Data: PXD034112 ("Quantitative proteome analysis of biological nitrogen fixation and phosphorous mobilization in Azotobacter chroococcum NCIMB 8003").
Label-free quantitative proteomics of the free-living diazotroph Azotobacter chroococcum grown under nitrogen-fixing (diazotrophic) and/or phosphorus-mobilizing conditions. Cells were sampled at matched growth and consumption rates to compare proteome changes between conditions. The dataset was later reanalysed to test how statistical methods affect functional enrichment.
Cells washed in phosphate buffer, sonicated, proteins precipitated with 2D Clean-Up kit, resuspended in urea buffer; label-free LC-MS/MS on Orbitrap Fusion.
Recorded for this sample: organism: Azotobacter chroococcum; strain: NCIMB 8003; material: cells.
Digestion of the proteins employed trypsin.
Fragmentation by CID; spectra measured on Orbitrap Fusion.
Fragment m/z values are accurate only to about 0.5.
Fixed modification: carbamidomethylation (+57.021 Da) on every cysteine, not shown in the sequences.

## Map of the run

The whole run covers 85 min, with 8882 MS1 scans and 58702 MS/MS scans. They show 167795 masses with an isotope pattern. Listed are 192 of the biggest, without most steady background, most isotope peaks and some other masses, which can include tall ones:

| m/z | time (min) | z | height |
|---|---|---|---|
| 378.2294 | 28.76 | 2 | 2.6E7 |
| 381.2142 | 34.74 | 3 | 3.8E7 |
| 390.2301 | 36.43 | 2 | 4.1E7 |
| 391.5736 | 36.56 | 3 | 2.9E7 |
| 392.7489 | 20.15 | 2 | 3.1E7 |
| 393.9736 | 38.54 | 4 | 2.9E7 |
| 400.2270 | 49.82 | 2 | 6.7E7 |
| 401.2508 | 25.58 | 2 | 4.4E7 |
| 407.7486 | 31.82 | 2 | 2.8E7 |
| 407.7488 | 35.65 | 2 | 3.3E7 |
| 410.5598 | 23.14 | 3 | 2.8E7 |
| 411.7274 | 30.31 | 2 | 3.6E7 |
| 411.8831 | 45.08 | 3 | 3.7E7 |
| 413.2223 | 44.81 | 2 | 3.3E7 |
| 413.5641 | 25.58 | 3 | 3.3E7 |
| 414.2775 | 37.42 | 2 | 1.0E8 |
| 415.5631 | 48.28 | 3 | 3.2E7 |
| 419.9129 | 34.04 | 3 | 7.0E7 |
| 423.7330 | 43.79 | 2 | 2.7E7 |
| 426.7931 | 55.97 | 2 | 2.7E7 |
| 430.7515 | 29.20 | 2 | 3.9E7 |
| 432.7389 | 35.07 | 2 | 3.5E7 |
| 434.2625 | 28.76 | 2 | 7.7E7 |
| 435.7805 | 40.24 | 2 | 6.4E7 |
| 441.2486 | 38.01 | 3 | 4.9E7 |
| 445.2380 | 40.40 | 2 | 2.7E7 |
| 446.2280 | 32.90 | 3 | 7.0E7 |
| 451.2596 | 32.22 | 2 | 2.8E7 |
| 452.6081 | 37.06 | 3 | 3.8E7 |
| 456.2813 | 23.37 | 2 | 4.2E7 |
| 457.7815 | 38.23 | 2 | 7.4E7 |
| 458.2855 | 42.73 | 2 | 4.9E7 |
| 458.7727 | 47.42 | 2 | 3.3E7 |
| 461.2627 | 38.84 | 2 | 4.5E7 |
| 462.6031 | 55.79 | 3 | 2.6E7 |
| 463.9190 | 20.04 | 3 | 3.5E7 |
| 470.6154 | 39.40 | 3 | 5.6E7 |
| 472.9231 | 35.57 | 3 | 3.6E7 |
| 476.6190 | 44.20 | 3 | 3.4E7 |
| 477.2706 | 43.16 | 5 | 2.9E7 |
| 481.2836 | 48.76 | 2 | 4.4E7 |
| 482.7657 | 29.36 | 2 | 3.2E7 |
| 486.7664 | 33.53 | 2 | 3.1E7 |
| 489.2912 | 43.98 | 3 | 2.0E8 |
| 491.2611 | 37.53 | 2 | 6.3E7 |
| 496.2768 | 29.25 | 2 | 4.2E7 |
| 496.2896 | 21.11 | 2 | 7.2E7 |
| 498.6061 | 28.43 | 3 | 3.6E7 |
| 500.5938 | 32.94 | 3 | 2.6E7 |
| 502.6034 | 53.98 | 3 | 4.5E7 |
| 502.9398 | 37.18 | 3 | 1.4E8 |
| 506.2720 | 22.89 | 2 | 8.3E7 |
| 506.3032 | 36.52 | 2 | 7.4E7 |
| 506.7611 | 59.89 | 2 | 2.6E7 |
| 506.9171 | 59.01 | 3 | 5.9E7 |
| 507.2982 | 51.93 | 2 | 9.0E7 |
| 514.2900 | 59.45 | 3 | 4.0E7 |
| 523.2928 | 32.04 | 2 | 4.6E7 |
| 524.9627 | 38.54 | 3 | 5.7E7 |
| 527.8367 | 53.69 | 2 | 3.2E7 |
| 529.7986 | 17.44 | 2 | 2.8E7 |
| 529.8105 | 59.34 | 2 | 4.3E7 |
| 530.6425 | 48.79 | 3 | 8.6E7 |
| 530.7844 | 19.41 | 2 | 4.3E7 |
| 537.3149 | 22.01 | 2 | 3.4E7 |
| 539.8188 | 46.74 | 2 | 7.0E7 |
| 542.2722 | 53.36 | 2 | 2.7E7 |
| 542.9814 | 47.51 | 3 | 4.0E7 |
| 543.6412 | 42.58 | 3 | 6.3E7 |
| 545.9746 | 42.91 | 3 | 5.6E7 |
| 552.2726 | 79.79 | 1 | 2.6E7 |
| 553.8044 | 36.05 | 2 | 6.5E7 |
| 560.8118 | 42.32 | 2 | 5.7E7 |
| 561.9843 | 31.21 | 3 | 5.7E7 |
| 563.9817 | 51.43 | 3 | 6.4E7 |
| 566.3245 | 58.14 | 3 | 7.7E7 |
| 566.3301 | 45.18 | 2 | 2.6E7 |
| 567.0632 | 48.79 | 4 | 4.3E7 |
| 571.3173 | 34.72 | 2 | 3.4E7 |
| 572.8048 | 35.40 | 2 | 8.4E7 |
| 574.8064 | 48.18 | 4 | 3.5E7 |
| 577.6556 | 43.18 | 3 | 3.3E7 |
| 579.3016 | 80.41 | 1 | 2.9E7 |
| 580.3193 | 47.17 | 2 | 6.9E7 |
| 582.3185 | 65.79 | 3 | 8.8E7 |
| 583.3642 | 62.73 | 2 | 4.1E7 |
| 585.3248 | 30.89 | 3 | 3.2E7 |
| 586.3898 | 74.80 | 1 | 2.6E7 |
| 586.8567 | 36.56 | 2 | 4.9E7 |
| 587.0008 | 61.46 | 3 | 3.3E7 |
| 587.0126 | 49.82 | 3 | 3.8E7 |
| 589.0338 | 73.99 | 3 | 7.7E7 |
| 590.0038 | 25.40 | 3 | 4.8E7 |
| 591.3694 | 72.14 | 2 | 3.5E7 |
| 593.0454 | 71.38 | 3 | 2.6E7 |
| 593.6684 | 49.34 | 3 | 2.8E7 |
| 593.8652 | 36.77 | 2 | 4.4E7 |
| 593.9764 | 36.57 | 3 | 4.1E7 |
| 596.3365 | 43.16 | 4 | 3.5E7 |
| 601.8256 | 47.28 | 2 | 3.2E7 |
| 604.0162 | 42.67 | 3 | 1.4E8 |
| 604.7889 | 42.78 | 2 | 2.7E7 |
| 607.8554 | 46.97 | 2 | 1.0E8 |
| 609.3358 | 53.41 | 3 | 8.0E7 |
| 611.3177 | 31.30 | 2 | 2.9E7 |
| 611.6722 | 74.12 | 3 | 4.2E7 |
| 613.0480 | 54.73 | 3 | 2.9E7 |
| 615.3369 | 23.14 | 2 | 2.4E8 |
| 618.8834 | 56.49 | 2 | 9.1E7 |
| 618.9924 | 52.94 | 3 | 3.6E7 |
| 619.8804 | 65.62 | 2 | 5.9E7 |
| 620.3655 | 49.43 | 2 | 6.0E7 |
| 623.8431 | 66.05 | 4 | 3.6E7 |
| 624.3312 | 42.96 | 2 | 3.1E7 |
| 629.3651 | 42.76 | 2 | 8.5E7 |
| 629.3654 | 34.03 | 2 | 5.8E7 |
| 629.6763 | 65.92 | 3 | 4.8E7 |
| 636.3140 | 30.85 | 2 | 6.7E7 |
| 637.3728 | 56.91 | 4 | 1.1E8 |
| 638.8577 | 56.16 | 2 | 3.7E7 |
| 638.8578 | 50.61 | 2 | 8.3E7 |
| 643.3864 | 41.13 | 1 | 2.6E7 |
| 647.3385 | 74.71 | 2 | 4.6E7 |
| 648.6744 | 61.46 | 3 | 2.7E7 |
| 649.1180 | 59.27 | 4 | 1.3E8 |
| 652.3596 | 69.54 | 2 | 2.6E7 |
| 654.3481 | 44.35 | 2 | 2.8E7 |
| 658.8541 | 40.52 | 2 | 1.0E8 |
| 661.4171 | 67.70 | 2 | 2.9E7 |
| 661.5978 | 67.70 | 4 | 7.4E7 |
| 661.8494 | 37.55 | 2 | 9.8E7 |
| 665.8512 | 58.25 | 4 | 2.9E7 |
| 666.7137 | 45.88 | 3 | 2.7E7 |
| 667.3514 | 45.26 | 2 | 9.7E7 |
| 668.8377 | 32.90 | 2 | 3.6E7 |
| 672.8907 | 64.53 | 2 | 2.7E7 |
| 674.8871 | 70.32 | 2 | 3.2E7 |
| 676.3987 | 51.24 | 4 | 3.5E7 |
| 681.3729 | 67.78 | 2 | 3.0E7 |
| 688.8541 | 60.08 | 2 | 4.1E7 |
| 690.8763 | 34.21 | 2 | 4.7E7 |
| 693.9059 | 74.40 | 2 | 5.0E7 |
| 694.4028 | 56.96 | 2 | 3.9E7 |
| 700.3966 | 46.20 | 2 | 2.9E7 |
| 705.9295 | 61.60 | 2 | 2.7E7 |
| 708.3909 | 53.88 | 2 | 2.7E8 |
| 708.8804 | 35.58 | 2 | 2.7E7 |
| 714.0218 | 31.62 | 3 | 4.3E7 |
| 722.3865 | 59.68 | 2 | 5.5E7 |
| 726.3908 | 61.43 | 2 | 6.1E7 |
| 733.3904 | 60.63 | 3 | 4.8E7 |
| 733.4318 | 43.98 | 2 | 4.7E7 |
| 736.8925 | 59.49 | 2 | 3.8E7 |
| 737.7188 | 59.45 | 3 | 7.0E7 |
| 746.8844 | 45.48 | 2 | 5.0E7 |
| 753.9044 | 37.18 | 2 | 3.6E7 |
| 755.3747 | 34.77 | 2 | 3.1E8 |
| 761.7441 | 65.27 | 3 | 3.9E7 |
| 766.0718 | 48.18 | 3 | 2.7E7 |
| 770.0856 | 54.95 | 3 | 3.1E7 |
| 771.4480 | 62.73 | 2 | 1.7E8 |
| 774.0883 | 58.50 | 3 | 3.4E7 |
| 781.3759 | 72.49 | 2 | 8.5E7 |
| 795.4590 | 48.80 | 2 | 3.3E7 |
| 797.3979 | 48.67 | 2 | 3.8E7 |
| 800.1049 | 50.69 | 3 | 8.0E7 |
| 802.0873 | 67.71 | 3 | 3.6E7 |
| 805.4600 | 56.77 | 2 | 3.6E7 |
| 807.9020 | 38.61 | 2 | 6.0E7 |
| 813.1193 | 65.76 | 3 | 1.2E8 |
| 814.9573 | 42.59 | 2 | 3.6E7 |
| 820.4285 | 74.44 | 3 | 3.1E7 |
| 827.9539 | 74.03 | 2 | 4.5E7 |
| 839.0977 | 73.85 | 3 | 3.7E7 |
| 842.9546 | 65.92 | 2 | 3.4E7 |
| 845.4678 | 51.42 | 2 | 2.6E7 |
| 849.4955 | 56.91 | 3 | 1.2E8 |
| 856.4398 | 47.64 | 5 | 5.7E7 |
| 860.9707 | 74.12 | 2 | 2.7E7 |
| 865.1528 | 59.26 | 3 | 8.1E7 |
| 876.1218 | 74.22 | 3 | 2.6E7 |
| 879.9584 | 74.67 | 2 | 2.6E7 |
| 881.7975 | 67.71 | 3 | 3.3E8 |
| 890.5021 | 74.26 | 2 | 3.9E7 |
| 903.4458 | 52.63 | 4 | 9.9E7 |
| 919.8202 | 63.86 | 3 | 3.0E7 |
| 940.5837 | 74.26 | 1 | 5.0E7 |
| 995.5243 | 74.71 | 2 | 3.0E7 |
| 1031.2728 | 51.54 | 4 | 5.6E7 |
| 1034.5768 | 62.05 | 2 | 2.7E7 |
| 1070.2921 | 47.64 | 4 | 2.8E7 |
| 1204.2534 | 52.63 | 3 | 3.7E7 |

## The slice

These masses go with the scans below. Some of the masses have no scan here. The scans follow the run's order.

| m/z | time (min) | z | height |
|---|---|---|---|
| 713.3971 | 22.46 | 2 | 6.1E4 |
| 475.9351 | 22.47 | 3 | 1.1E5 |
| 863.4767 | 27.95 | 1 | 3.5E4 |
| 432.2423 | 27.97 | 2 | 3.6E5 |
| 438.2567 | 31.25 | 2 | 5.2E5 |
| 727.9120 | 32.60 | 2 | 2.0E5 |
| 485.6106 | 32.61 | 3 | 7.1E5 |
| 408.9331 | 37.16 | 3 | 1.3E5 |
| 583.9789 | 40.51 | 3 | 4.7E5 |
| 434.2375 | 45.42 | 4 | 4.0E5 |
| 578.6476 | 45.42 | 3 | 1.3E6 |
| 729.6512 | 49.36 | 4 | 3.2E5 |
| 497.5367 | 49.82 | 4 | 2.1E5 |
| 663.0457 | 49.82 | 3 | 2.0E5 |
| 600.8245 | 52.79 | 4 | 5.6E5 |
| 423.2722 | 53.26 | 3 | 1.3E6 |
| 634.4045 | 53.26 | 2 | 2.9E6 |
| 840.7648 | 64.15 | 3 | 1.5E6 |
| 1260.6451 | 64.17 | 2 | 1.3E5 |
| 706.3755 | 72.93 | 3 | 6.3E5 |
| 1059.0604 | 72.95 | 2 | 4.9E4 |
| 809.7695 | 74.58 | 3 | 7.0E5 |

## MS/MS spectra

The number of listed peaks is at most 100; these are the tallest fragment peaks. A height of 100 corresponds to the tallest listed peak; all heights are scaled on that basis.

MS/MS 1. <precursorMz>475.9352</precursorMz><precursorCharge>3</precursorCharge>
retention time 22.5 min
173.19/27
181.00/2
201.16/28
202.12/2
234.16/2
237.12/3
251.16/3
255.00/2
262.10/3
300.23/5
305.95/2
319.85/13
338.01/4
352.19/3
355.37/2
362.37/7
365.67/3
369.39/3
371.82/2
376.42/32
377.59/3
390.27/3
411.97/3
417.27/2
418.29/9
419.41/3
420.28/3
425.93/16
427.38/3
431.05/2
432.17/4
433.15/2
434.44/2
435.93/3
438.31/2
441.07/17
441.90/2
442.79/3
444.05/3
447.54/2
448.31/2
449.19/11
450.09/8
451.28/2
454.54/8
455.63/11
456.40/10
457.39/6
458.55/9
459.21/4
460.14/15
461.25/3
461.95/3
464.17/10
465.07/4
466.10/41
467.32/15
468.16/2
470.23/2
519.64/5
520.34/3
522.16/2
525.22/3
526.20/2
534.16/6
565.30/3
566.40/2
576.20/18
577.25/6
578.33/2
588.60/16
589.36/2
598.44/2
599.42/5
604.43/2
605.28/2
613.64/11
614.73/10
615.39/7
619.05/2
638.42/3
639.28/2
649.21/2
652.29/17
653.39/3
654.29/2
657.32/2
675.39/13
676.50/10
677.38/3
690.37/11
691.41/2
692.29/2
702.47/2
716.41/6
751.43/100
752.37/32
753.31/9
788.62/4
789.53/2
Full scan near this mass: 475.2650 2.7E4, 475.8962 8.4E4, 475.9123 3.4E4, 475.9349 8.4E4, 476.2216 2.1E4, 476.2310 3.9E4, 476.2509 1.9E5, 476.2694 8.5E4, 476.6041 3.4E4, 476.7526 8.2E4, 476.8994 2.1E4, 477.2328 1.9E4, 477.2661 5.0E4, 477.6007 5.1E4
Putative IDs: {"IHHHLLVGENTR": "very strong, 99%"}
Assignments: 251.16 b2; 319.85 b5^2+; 376.42 b6^2+; 390.27 y3; 425.93 b7^2+; 525.22 b4; 576.20 y5; 577.25 y5 isotope; 588.60 y10^2+; 638.42 b5; 675.39 y6; 751.43 b6; 752.37 b6 isotope

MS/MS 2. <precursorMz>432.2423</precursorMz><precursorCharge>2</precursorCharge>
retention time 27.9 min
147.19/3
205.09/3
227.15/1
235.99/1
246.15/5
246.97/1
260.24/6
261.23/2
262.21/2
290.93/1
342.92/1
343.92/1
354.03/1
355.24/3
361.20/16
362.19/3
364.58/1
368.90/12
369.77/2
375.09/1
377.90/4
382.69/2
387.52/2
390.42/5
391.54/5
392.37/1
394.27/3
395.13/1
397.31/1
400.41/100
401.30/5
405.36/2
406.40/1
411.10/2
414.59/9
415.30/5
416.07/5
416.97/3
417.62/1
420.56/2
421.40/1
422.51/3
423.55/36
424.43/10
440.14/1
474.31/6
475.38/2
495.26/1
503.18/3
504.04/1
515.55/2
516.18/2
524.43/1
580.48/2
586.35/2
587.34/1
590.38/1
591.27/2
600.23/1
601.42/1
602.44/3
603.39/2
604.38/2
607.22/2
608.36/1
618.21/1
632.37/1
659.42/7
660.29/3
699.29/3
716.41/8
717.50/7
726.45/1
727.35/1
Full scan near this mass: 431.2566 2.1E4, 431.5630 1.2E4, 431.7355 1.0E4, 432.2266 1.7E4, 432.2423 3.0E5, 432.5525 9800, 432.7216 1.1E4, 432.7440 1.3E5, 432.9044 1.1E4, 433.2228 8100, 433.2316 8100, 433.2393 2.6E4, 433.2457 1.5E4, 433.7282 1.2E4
Putative IDs: {"M[Oxidation]GGQLTIK": "very strong, 99%"}
Assignments: 147.19 y1; 205.09 b2; 260.24 y2; 262.21 b3; 361.20 y3; 423.55 parent-H2O^2+; 474.31 y4; 475.38 y4 isotope; 503.18 b5; 504.04 b5 isotope; 602.44 y5; 659.42 y6; 660.29 y6 isotope; 716.41 y7

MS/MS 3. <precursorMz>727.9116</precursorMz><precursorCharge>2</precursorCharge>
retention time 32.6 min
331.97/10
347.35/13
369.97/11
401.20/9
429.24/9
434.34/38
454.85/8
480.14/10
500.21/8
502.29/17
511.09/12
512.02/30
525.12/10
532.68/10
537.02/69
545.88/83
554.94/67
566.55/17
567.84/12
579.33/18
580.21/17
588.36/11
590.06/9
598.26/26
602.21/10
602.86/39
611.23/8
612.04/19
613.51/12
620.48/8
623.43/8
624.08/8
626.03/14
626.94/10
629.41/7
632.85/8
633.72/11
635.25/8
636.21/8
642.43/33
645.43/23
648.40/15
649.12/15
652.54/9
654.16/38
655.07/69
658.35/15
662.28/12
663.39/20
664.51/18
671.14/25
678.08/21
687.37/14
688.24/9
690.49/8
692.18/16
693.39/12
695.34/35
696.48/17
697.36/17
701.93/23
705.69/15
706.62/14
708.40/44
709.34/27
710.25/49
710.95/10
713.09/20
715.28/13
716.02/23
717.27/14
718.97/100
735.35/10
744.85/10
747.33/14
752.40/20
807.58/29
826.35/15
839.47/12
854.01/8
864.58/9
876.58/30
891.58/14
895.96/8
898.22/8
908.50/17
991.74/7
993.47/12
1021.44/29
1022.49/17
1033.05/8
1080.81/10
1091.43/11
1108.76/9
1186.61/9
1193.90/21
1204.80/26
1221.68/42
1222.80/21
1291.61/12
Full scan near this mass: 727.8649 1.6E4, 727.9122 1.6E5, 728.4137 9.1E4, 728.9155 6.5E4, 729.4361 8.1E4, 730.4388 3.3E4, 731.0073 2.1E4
Putative IDs: {"LHGRDEVTLSLSK": "very strong, 99%"}
Assignments: 347.35 y3; 434.34 y4; 454.85 b8^2+; 554.94 b10^2+; 579.33 b5; 602.86 y11^2+; 648.40 y6; 655.07 b12^2+; 708.40 b6; 709.34 b6 isotope; 718.97 parent-H2O^2+; 876.58 y8; 908.50 b8; 991.74 y9; 1204.80 y11; 1221.68 b11; 1222.80 b11 isotope

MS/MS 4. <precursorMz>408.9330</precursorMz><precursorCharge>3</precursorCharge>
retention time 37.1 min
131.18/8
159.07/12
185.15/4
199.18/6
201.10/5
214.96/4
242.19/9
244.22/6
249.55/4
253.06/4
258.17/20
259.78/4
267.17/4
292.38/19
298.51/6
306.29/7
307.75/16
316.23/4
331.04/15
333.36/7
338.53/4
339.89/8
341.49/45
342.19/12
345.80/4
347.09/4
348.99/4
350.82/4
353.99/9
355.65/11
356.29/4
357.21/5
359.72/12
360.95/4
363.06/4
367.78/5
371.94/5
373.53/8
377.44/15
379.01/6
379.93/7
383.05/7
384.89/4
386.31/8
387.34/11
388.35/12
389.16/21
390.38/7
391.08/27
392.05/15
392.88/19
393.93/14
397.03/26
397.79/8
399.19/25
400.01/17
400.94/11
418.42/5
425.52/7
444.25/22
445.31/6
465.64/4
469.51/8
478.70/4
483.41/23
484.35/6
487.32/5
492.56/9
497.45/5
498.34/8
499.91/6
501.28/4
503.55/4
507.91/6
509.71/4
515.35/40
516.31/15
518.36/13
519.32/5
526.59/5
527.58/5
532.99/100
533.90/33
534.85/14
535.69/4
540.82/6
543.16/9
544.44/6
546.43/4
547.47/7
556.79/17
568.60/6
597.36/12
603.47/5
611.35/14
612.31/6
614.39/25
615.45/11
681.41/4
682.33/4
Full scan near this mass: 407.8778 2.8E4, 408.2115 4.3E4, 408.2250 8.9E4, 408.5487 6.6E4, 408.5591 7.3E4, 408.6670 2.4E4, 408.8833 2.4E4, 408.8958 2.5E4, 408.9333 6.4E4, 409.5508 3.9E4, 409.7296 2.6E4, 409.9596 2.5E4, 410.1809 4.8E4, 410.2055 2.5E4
Putative IDs: {"IQKGAIVASLPK": "very strong, 99%"}
Assignments: 242.19 b2; 244.22 y2; 307.75 y6^2+; 342.19 a3; 357.21 y3; 444.25 y4; 445.31 y4 isotope; 492.56 y10^2+; 498.34 b5; 515.35 y5; 516.31 y5 isotope; 611.35 b6; 612.31 b6 isotope; 614.39 y6; 615.45 y6 isotope

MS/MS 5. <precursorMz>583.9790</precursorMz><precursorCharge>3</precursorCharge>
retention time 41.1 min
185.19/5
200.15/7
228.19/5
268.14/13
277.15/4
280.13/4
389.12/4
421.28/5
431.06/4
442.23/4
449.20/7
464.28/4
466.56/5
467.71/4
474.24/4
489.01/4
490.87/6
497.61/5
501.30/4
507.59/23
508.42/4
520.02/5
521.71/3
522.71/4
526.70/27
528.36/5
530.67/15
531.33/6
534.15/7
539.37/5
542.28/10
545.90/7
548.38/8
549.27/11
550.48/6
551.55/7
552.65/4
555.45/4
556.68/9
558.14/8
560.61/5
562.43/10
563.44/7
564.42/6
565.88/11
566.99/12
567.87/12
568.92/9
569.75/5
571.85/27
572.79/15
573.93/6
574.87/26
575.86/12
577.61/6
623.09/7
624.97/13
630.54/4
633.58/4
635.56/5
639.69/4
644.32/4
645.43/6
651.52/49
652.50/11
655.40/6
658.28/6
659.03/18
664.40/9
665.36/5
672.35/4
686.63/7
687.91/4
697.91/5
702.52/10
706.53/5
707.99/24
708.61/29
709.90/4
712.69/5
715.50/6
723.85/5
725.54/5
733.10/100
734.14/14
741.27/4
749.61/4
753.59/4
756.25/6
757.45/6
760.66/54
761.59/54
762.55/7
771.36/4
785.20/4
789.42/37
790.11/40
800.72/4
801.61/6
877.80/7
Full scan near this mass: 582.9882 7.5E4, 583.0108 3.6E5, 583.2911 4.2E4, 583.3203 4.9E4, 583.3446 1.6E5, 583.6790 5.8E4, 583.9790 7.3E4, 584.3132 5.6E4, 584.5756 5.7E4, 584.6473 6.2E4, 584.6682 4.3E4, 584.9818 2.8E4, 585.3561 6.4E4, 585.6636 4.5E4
Putative IDs: {"ATIYFSSPLM[Oxidation]PHNKK": "very strong, 99%"}
Assignments: 268.14 b3-H2O; 449.20 b4; 651.52 y11^2+; 733.10 y12^2+; 789.42 y13^2+

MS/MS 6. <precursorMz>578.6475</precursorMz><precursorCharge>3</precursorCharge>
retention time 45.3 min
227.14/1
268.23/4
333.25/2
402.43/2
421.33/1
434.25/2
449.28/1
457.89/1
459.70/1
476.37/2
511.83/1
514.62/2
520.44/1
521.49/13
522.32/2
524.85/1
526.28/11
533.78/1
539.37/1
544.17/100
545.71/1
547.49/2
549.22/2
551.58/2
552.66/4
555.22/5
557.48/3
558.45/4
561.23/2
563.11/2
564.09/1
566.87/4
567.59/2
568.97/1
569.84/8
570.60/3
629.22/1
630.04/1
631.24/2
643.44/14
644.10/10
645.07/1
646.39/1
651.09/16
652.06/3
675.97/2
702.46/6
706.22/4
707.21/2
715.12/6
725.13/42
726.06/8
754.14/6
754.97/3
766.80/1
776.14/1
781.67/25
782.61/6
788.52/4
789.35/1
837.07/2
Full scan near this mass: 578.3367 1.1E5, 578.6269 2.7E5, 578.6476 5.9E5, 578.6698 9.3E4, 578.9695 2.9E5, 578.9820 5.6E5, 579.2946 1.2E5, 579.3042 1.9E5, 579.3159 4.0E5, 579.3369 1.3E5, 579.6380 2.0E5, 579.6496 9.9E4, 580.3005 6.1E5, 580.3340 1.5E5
Against scan 5, the neutral mass is about 15.99 Da lighter. Shifted by that mass, divided by the ion's charge: that scan's y11^2+ to 643.44, y12^2+ to 725.13, y13^2+ to 781.67.
Putative IDs: {"ATIYFSSPLMPHNKK": "very strong, 99%"}
Assignments: 268.23 b3-H2O; 521.49 y13^3+; 526.28 y4; 569.84 y10^2+; 643.44 y11^2+; 725.13 y12^2+; 781.67 y13^2+

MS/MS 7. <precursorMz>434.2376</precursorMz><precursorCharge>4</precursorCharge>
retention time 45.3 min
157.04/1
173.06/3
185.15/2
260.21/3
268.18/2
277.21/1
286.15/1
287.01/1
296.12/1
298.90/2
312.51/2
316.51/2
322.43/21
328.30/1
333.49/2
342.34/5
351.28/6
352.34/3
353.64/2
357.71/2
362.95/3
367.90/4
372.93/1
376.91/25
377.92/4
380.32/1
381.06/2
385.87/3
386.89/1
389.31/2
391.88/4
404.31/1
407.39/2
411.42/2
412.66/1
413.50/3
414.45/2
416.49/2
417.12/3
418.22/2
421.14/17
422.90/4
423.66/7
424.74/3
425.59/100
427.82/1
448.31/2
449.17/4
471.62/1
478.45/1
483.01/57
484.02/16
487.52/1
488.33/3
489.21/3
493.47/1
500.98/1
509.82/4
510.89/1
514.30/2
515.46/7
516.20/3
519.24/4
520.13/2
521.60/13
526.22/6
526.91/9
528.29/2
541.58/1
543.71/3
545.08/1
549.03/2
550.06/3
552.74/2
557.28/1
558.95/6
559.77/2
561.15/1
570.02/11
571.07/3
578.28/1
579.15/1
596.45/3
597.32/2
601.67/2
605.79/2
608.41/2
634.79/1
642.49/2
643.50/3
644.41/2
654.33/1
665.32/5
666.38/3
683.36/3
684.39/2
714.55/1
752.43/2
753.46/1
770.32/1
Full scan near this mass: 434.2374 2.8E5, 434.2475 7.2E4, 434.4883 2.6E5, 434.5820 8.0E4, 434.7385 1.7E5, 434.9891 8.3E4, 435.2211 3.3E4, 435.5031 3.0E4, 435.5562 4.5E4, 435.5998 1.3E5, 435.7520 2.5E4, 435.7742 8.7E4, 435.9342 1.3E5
The same neutral mass as scan 6, at another charge and at about the same time. Shared peaks include that scan's y10^2+, y11^2+ and y13^3+.
Putative IDs: {"ATIYFSSPLMPHNKK": "very strong, 99%"}
Assignments: 173.06 b2; 322.43 y8^3+; 376.91 b7-H2O^2+; 421.14 a4; 449.17 b4; 483.01 y8^2+; 521.60 y13^3+; 570.02 y10^2+; 643.50 y11^2+; 683.36 b6

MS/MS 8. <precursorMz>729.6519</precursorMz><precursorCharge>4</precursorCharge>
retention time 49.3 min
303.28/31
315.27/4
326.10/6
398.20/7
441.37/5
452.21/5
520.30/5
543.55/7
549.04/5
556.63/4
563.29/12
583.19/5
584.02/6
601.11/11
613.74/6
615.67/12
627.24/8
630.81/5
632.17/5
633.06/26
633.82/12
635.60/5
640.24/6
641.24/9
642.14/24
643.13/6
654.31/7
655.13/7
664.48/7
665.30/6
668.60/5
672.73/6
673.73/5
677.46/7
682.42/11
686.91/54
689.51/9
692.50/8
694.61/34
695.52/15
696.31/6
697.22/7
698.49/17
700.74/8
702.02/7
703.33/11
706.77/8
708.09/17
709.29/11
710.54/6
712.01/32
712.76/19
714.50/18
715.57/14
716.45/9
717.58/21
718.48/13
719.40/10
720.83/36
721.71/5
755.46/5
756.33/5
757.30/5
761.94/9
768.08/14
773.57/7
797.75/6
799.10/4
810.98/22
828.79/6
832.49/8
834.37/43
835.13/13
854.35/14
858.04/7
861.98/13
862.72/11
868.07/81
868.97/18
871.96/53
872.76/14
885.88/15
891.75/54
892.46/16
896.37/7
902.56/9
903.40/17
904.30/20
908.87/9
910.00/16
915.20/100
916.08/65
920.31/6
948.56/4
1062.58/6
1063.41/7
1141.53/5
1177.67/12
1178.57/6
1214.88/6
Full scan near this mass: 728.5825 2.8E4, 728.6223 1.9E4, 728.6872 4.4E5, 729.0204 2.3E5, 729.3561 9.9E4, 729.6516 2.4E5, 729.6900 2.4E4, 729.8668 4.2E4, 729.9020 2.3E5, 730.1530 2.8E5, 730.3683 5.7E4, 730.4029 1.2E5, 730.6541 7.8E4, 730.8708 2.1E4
Putative IDs: no peptide assigned

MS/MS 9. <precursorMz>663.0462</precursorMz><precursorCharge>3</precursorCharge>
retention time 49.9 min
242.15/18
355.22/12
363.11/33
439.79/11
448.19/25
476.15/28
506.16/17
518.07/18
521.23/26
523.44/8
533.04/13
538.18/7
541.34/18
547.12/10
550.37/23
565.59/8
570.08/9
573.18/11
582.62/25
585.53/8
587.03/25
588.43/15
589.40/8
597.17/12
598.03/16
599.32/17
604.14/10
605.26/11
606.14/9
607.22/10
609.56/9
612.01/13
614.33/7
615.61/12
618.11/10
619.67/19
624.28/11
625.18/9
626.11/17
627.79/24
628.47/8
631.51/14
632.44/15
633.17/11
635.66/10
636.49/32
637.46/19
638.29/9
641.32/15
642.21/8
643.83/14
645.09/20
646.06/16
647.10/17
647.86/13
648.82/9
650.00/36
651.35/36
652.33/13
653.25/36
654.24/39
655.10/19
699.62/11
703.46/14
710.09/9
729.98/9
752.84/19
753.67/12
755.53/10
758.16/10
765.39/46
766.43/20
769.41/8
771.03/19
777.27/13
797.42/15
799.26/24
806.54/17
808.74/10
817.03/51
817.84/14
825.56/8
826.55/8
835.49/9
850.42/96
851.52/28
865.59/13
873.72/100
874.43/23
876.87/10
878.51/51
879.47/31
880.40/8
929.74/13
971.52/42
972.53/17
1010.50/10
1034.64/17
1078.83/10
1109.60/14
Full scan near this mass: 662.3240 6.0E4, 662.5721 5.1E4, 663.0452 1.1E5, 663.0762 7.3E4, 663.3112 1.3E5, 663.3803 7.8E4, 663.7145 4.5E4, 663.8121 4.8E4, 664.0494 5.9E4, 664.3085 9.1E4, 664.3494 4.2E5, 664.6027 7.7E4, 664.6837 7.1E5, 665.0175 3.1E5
Putative IDs: {"LQIKVNEQGVIEDARFK": "very strong, 99%"}
Assignments: 242.15 b2; 355.22 b3; 506.16 b9^2+; 518.07 y9^2+; 521.23 y4; 612.01 b11^2+; 614.33 b16^3+; 636.49 y5; 703.46 y12^2+; 752.84 y13^2+; 765.39 y6; 766.43 y6 isotope; 769.41 b14^2+; 817.03 y14^2+; 825.56 b7; 873.72 y15^2+; 878.51 y7; 879.47 y7 isotope; 1010.50 b9; 1034.64 y9; 1109.60 b10

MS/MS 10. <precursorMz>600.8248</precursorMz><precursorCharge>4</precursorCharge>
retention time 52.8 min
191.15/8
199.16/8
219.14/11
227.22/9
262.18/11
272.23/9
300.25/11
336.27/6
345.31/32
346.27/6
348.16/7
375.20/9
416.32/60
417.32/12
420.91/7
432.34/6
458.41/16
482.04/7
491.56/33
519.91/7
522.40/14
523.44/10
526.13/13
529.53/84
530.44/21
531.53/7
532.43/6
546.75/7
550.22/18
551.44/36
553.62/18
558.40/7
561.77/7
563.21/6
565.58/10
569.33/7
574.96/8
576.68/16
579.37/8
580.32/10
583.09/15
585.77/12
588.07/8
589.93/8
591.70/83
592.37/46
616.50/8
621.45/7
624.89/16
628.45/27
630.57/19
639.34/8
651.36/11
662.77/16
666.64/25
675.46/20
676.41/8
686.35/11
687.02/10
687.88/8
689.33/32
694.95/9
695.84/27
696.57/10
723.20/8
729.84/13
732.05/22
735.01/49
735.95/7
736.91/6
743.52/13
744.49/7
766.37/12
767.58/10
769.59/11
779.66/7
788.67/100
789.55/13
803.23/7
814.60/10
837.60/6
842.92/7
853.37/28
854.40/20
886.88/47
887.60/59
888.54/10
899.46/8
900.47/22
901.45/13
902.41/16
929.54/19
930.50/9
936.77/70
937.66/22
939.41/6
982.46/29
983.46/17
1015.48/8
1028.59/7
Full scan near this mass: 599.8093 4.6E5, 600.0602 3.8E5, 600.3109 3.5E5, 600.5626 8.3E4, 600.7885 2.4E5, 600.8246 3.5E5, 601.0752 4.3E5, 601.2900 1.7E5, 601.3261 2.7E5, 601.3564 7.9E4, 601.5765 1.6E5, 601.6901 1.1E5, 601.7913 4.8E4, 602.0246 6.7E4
Putative IDs: {"VVHGGEHFTASHLVDADVLAGIR": "very strong, 99%"}
Assignments: 199.16 b2; 336.27 b3; 345.31 y3; 375.20 b4-H2O or b11^3+; 416.32 y4; 417.32 y4 isotope; 491.56 b14^3+; 529.53 y5; 530.44 y5 isotope; 561.77 b11^2+; 579.37 b6; 591.70 b17^3+; 628.45 y6; 630.57 b12^2+; 687.02 b13^2+; 689.33 y20^3+; 735.01 y21^3+; 743.52 y7; 744.49 y7 isotope; 769.59 y15^2+; 814.60 y8; 842.92 y16^2+; 886.88 b17^2+; 929.54 y9; 930.50 y9 isotope; 936.77 b18^2+

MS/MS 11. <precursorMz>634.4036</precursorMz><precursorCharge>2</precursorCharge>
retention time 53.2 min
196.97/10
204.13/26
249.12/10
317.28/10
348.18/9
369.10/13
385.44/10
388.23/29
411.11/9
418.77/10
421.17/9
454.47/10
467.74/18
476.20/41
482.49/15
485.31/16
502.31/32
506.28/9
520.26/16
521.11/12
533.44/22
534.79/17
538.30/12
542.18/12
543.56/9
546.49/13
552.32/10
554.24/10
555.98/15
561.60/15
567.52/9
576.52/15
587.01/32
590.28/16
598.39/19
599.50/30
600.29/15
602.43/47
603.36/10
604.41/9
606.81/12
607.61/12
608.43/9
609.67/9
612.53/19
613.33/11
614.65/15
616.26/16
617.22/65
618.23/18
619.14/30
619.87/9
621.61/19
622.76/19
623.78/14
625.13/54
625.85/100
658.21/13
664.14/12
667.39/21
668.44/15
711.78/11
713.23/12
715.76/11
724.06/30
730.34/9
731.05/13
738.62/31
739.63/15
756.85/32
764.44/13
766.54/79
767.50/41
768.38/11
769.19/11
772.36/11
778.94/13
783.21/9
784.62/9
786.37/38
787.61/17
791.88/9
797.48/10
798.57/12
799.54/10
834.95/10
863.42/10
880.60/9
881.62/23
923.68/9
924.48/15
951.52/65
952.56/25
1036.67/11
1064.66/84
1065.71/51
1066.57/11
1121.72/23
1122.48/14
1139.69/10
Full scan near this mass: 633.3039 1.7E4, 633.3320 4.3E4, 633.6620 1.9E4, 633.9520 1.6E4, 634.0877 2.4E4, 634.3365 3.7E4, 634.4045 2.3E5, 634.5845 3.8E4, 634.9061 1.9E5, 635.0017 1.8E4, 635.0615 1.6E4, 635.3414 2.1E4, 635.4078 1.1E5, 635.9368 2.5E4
Putative IDs: {"GRLNLLVNALGK": "very strong, 99%"}
Assignments: 204.13 y2; 317.28 y3; 388.23 y4; 476.20 b9^2+; 485.31 y5-NH3; 502.31 y5; 554.24 b5; 625.85 parent-H2O^2+; 667.39 b6; 766.54 b7; 767.50 b7 isotope; 880.60 b8; 951.52 b9; 952.56 b9 isotope; 1064.66 b10; 1065.71 b10 isotope; 1121.72 b11

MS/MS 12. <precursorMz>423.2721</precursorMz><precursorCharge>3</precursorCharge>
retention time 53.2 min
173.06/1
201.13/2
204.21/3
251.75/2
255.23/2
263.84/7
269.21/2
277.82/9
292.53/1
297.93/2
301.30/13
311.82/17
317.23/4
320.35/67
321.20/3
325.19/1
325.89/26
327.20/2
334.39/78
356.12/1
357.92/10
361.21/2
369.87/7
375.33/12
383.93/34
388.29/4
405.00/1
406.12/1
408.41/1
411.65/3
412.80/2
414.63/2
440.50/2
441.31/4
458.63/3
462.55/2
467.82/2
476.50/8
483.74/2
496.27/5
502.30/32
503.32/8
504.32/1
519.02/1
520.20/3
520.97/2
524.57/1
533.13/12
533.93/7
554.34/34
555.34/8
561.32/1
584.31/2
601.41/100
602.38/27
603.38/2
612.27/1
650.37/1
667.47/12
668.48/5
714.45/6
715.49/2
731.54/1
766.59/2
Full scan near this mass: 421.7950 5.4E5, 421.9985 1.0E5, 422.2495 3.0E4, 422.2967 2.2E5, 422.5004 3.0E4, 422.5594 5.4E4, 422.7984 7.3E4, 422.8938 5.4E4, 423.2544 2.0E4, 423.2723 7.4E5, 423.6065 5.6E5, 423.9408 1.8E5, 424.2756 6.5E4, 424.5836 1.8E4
Same neutral mass as scan 11, in a different charge state and at about the same time. Shared peaks include that scan's b5, b6, b9^2+, y2, y3, y4 and y5.
Putative IDs: {"GRLNLLVNALGK": "very strong, 99%"}
Assignments: 204.21 y2; 251.75 y5^2+; 277.82 b5^2+; 301.30 y6^2+; 317.23 y3; 334.39 b6^2+; 357.92 y7^2+; 383.93 b7^2+; 388.29 y4; 441.31 b4; 476.50 b9^2+; 502.30 y5; 503.32 y5 isotope; 533.13 b10^2+; 554.34 b5; 555.34 b5 isotope; 584.31 y6-NH3; 601.41 y6; 602.38 y6 isotope; 667.47 b6; 668.48 b6 isotope; 714.45 y7; 715.49 y7 isotope

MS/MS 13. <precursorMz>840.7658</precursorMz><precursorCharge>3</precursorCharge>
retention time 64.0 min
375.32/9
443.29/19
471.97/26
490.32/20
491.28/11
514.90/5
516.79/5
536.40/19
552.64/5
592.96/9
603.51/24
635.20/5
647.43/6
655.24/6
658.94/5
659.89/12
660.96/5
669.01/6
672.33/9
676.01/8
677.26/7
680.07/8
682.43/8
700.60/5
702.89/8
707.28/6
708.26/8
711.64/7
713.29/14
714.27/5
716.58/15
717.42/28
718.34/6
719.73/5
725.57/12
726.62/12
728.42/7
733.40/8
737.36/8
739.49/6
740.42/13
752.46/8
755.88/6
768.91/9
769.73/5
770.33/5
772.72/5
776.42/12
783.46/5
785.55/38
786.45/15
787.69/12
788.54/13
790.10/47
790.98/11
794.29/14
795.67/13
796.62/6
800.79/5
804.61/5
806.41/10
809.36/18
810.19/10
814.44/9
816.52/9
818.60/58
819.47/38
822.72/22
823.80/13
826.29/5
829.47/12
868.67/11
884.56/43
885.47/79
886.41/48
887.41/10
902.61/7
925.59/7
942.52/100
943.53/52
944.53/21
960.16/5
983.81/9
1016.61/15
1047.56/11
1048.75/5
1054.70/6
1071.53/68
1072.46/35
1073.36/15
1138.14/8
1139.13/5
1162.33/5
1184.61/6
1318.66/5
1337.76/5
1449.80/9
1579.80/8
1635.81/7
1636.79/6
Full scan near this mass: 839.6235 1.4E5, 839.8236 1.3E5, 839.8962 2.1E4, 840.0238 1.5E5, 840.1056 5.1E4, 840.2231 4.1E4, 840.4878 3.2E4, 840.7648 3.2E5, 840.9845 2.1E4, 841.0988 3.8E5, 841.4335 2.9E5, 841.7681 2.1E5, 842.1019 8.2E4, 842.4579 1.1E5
Putative IDs: {"TKVDDLIVYDSSIEGPANIDEAR": "very strong, 99%"}
Assignments: 375.32 y3; 471.97 y9^2+; 490.32 y4; 536.40 y10^2+; 592.96 y11^2+; 603.51 y5; 659.89 b12-H2O^2+; 669.01 b12^2+; 672.33 b6; 680.07 y13^2+; 716.58 b13-H2O^2+; 717.42 y6; 718.34 y6 isotope; 725.57 b13^2+; 728.42 y14-H2O^2+; 737.36 y14^2+; 785.55 b7; 786.45 b7 isotope; 788.54 y7; 790.10 b14^2+; 818.60 b15^2+; 868.67 y16^2+; 884.56 b8; 885.47 y8; 886.41 y8 isotope; 902.61 b17^2+; 942.52 y9; 943.53 y9 isotope; 1047.56 b9; 1048.75 b9 isotope; 1071.53 y10; 1072.46 y10 isotope; 1138.14 b21^2+; 1184.61 y11; 1318.66 b12-H2O; 1449.80 b13; 1635.81 b15

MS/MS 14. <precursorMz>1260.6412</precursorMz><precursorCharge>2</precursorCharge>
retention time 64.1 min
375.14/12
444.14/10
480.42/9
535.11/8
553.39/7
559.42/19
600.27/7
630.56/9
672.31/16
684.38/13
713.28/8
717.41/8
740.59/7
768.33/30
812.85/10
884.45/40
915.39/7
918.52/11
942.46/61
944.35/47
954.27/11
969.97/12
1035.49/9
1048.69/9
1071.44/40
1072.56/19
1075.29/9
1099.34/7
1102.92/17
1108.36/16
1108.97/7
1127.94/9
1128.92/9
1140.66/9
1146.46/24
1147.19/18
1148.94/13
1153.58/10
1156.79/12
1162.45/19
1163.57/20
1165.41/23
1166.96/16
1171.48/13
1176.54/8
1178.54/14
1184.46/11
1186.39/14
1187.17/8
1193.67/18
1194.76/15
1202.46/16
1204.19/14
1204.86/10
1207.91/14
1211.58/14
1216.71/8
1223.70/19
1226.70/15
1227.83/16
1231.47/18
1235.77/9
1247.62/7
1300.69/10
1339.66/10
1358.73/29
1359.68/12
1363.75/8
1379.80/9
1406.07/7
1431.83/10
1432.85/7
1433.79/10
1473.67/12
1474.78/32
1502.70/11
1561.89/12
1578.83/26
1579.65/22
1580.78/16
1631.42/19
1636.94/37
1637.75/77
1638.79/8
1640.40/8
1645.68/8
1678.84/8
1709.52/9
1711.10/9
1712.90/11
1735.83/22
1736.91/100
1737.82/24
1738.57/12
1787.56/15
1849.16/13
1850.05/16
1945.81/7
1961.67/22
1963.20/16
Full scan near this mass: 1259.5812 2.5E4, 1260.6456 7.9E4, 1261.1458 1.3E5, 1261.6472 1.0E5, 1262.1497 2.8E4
Same neutral mass as scan 13, at another charge and at about the same time. Shared peaks include scan 13's b6, b8, y3, y6, y9, y10 and y11.
Putative IDs: {"TKVDDLIVYDSSIEGPANIDEAR": "very strong, 99%"}
Assignments: 375.14 y3; 444.14 b4; 559.42 b5; 672.31 b6; 717.41 y6; 768.33 b7-NH3; 884.45 b8; 942.46 y9; 1071.44 y10; 1072.56 y10 isotope; 1162.45 b10; 1184.46 y11; 1358.73 y13; 1359.68 y13 isotope; 1431.83 b13-H2O; 1473.67 y14; 1578.83 b14; 1579.65 b14 isotope; 1636.94 y15; 1735.83 y16

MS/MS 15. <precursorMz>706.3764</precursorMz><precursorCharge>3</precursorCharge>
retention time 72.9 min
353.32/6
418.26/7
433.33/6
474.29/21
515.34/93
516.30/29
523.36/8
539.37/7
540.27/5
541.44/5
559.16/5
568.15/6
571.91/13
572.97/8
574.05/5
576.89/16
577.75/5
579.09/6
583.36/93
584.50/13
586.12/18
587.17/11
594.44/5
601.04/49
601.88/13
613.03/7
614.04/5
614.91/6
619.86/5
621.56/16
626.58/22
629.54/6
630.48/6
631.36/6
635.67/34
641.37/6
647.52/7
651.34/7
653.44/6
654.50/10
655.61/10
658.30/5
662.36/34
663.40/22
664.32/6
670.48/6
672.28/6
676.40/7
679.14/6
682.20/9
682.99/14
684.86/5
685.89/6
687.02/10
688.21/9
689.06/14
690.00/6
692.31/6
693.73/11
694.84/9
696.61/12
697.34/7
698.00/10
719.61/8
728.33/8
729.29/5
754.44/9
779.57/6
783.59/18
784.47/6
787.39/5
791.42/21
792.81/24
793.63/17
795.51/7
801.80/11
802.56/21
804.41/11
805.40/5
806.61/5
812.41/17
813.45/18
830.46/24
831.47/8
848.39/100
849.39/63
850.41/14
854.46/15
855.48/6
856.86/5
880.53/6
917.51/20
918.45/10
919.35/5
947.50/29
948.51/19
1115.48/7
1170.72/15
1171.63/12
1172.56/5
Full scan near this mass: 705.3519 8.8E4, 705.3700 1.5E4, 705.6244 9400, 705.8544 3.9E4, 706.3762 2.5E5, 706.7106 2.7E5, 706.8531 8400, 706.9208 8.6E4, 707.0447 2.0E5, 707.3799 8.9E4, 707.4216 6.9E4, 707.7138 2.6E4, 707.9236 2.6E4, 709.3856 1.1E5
Putative IDs: {"LKYTFTYPGVVGEFPGWR": "very strong, 99%"}
Assignments: 418.26 y3; 474.29 y8^2+; 515.34 y4; 516.30 y4 isotope; 576.89 b10-H2O^2+; 586.12 b10^2+; 601.04 y11^2+; 635.67 b11^2+; 653.44 b5; 662.36 y5; 728.33 b13^2+; 754.44 b6; 791.42 y6; 830.46 y7-H2O; 831.47 y7-H2O isotope; 848.39 y7; 849.39 y7 isotope; 917.51 b7; 918.45 b7 isotope; 947.50 y8; 948.51 y8 isotope; 1170.72 b10; 1171.63 b10 isotope

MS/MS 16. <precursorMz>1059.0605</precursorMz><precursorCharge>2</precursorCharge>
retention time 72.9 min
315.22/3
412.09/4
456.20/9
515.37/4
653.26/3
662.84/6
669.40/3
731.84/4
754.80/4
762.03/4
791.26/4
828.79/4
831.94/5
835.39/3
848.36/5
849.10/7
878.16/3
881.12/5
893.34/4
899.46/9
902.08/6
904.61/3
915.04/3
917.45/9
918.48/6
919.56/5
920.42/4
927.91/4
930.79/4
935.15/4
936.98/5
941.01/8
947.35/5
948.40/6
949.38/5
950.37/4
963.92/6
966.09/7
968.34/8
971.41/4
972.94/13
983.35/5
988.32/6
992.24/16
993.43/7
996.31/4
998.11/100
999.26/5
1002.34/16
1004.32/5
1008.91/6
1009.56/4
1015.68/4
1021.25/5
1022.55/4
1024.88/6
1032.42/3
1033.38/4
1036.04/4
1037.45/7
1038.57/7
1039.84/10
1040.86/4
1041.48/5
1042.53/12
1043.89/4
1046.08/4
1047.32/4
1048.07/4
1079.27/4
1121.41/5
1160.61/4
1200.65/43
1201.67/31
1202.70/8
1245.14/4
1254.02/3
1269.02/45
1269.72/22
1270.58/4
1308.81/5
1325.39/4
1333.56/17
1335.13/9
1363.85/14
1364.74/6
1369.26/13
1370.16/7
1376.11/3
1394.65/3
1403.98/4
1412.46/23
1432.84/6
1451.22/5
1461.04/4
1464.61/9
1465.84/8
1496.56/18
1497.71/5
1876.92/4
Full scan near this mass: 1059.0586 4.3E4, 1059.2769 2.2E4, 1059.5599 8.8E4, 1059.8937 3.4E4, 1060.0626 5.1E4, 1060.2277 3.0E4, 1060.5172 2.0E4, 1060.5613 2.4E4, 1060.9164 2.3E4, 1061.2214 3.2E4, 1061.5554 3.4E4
The same neutral mass as scan 15, in a different charge state and at about the same time. Recurring here: scan 15's b5, b7, y4, y6, y7 and y8.
Putative IDs: {"LKYTFTYPGVVGEFPGWR": "very strong, 99%"}
Assignments: 515.37 y4; 653.26 b5; 791.26 y6; 848.36 y7; 899.46 b7-H2O; 917.45 b7; 918.48 b7 isotope; 947.35 y8; 1002.34 y17^2+; 1200.65 y11; 1201.67 y11 isotope; 1269.72 b11; 1270.58 b11 isotope; 1308.81 b12-H2O; 1363.85 y12; 1364.74 y12 isotope; 1464.61 y13

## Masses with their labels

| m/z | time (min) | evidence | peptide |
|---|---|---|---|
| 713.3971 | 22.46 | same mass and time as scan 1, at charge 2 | IHHHLLVGENTR |
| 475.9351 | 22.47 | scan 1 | IHHHLLVGENTR |
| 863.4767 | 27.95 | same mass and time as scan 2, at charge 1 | M[Oxidation]GGQLTIK |
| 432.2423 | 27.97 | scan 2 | M[Oxidation]GGQLTIK |
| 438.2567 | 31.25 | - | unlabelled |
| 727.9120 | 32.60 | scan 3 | LHGRDEVTLSLSK |
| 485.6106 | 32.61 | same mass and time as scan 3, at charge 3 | LHGRDEVTLSLSK |
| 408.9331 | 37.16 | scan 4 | IQKGAIVASLPK |
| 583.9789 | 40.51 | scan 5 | ATIYFSSPLM[Oxidation]PHNKK |
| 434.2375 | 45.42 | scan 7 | ATIYFSSPLMPHNKK |
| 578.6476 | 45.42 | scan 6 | ATIYFSSPLMPHNKK |
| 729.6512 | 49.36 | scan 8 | unlabelled |
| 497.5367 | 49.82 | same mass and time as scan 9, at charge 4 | LQIKVNEQGVIEDARFK |
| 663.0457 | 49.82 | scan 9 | LQIKVNEQGVIEDARFK |
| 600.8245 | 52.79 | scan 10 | VVHGGEHFTASHLVDADVLAGIR |
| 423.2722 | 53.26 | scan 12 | GRLNLLVNALGK |
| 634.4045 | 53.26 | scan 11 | GRLNLLVNALGK |
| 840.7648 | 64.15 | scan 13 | TKVDDLIVYDSSIEGPANIDEAR |
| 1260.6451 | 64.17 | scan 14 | TKVDDLIVYDSSIEGPANIDEAR |
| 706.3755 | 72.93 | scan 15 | LKYTFTYPGVVGEFPGWR |
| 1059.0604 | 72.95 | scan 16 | LKYTFTYPGVVGEFPGWR |
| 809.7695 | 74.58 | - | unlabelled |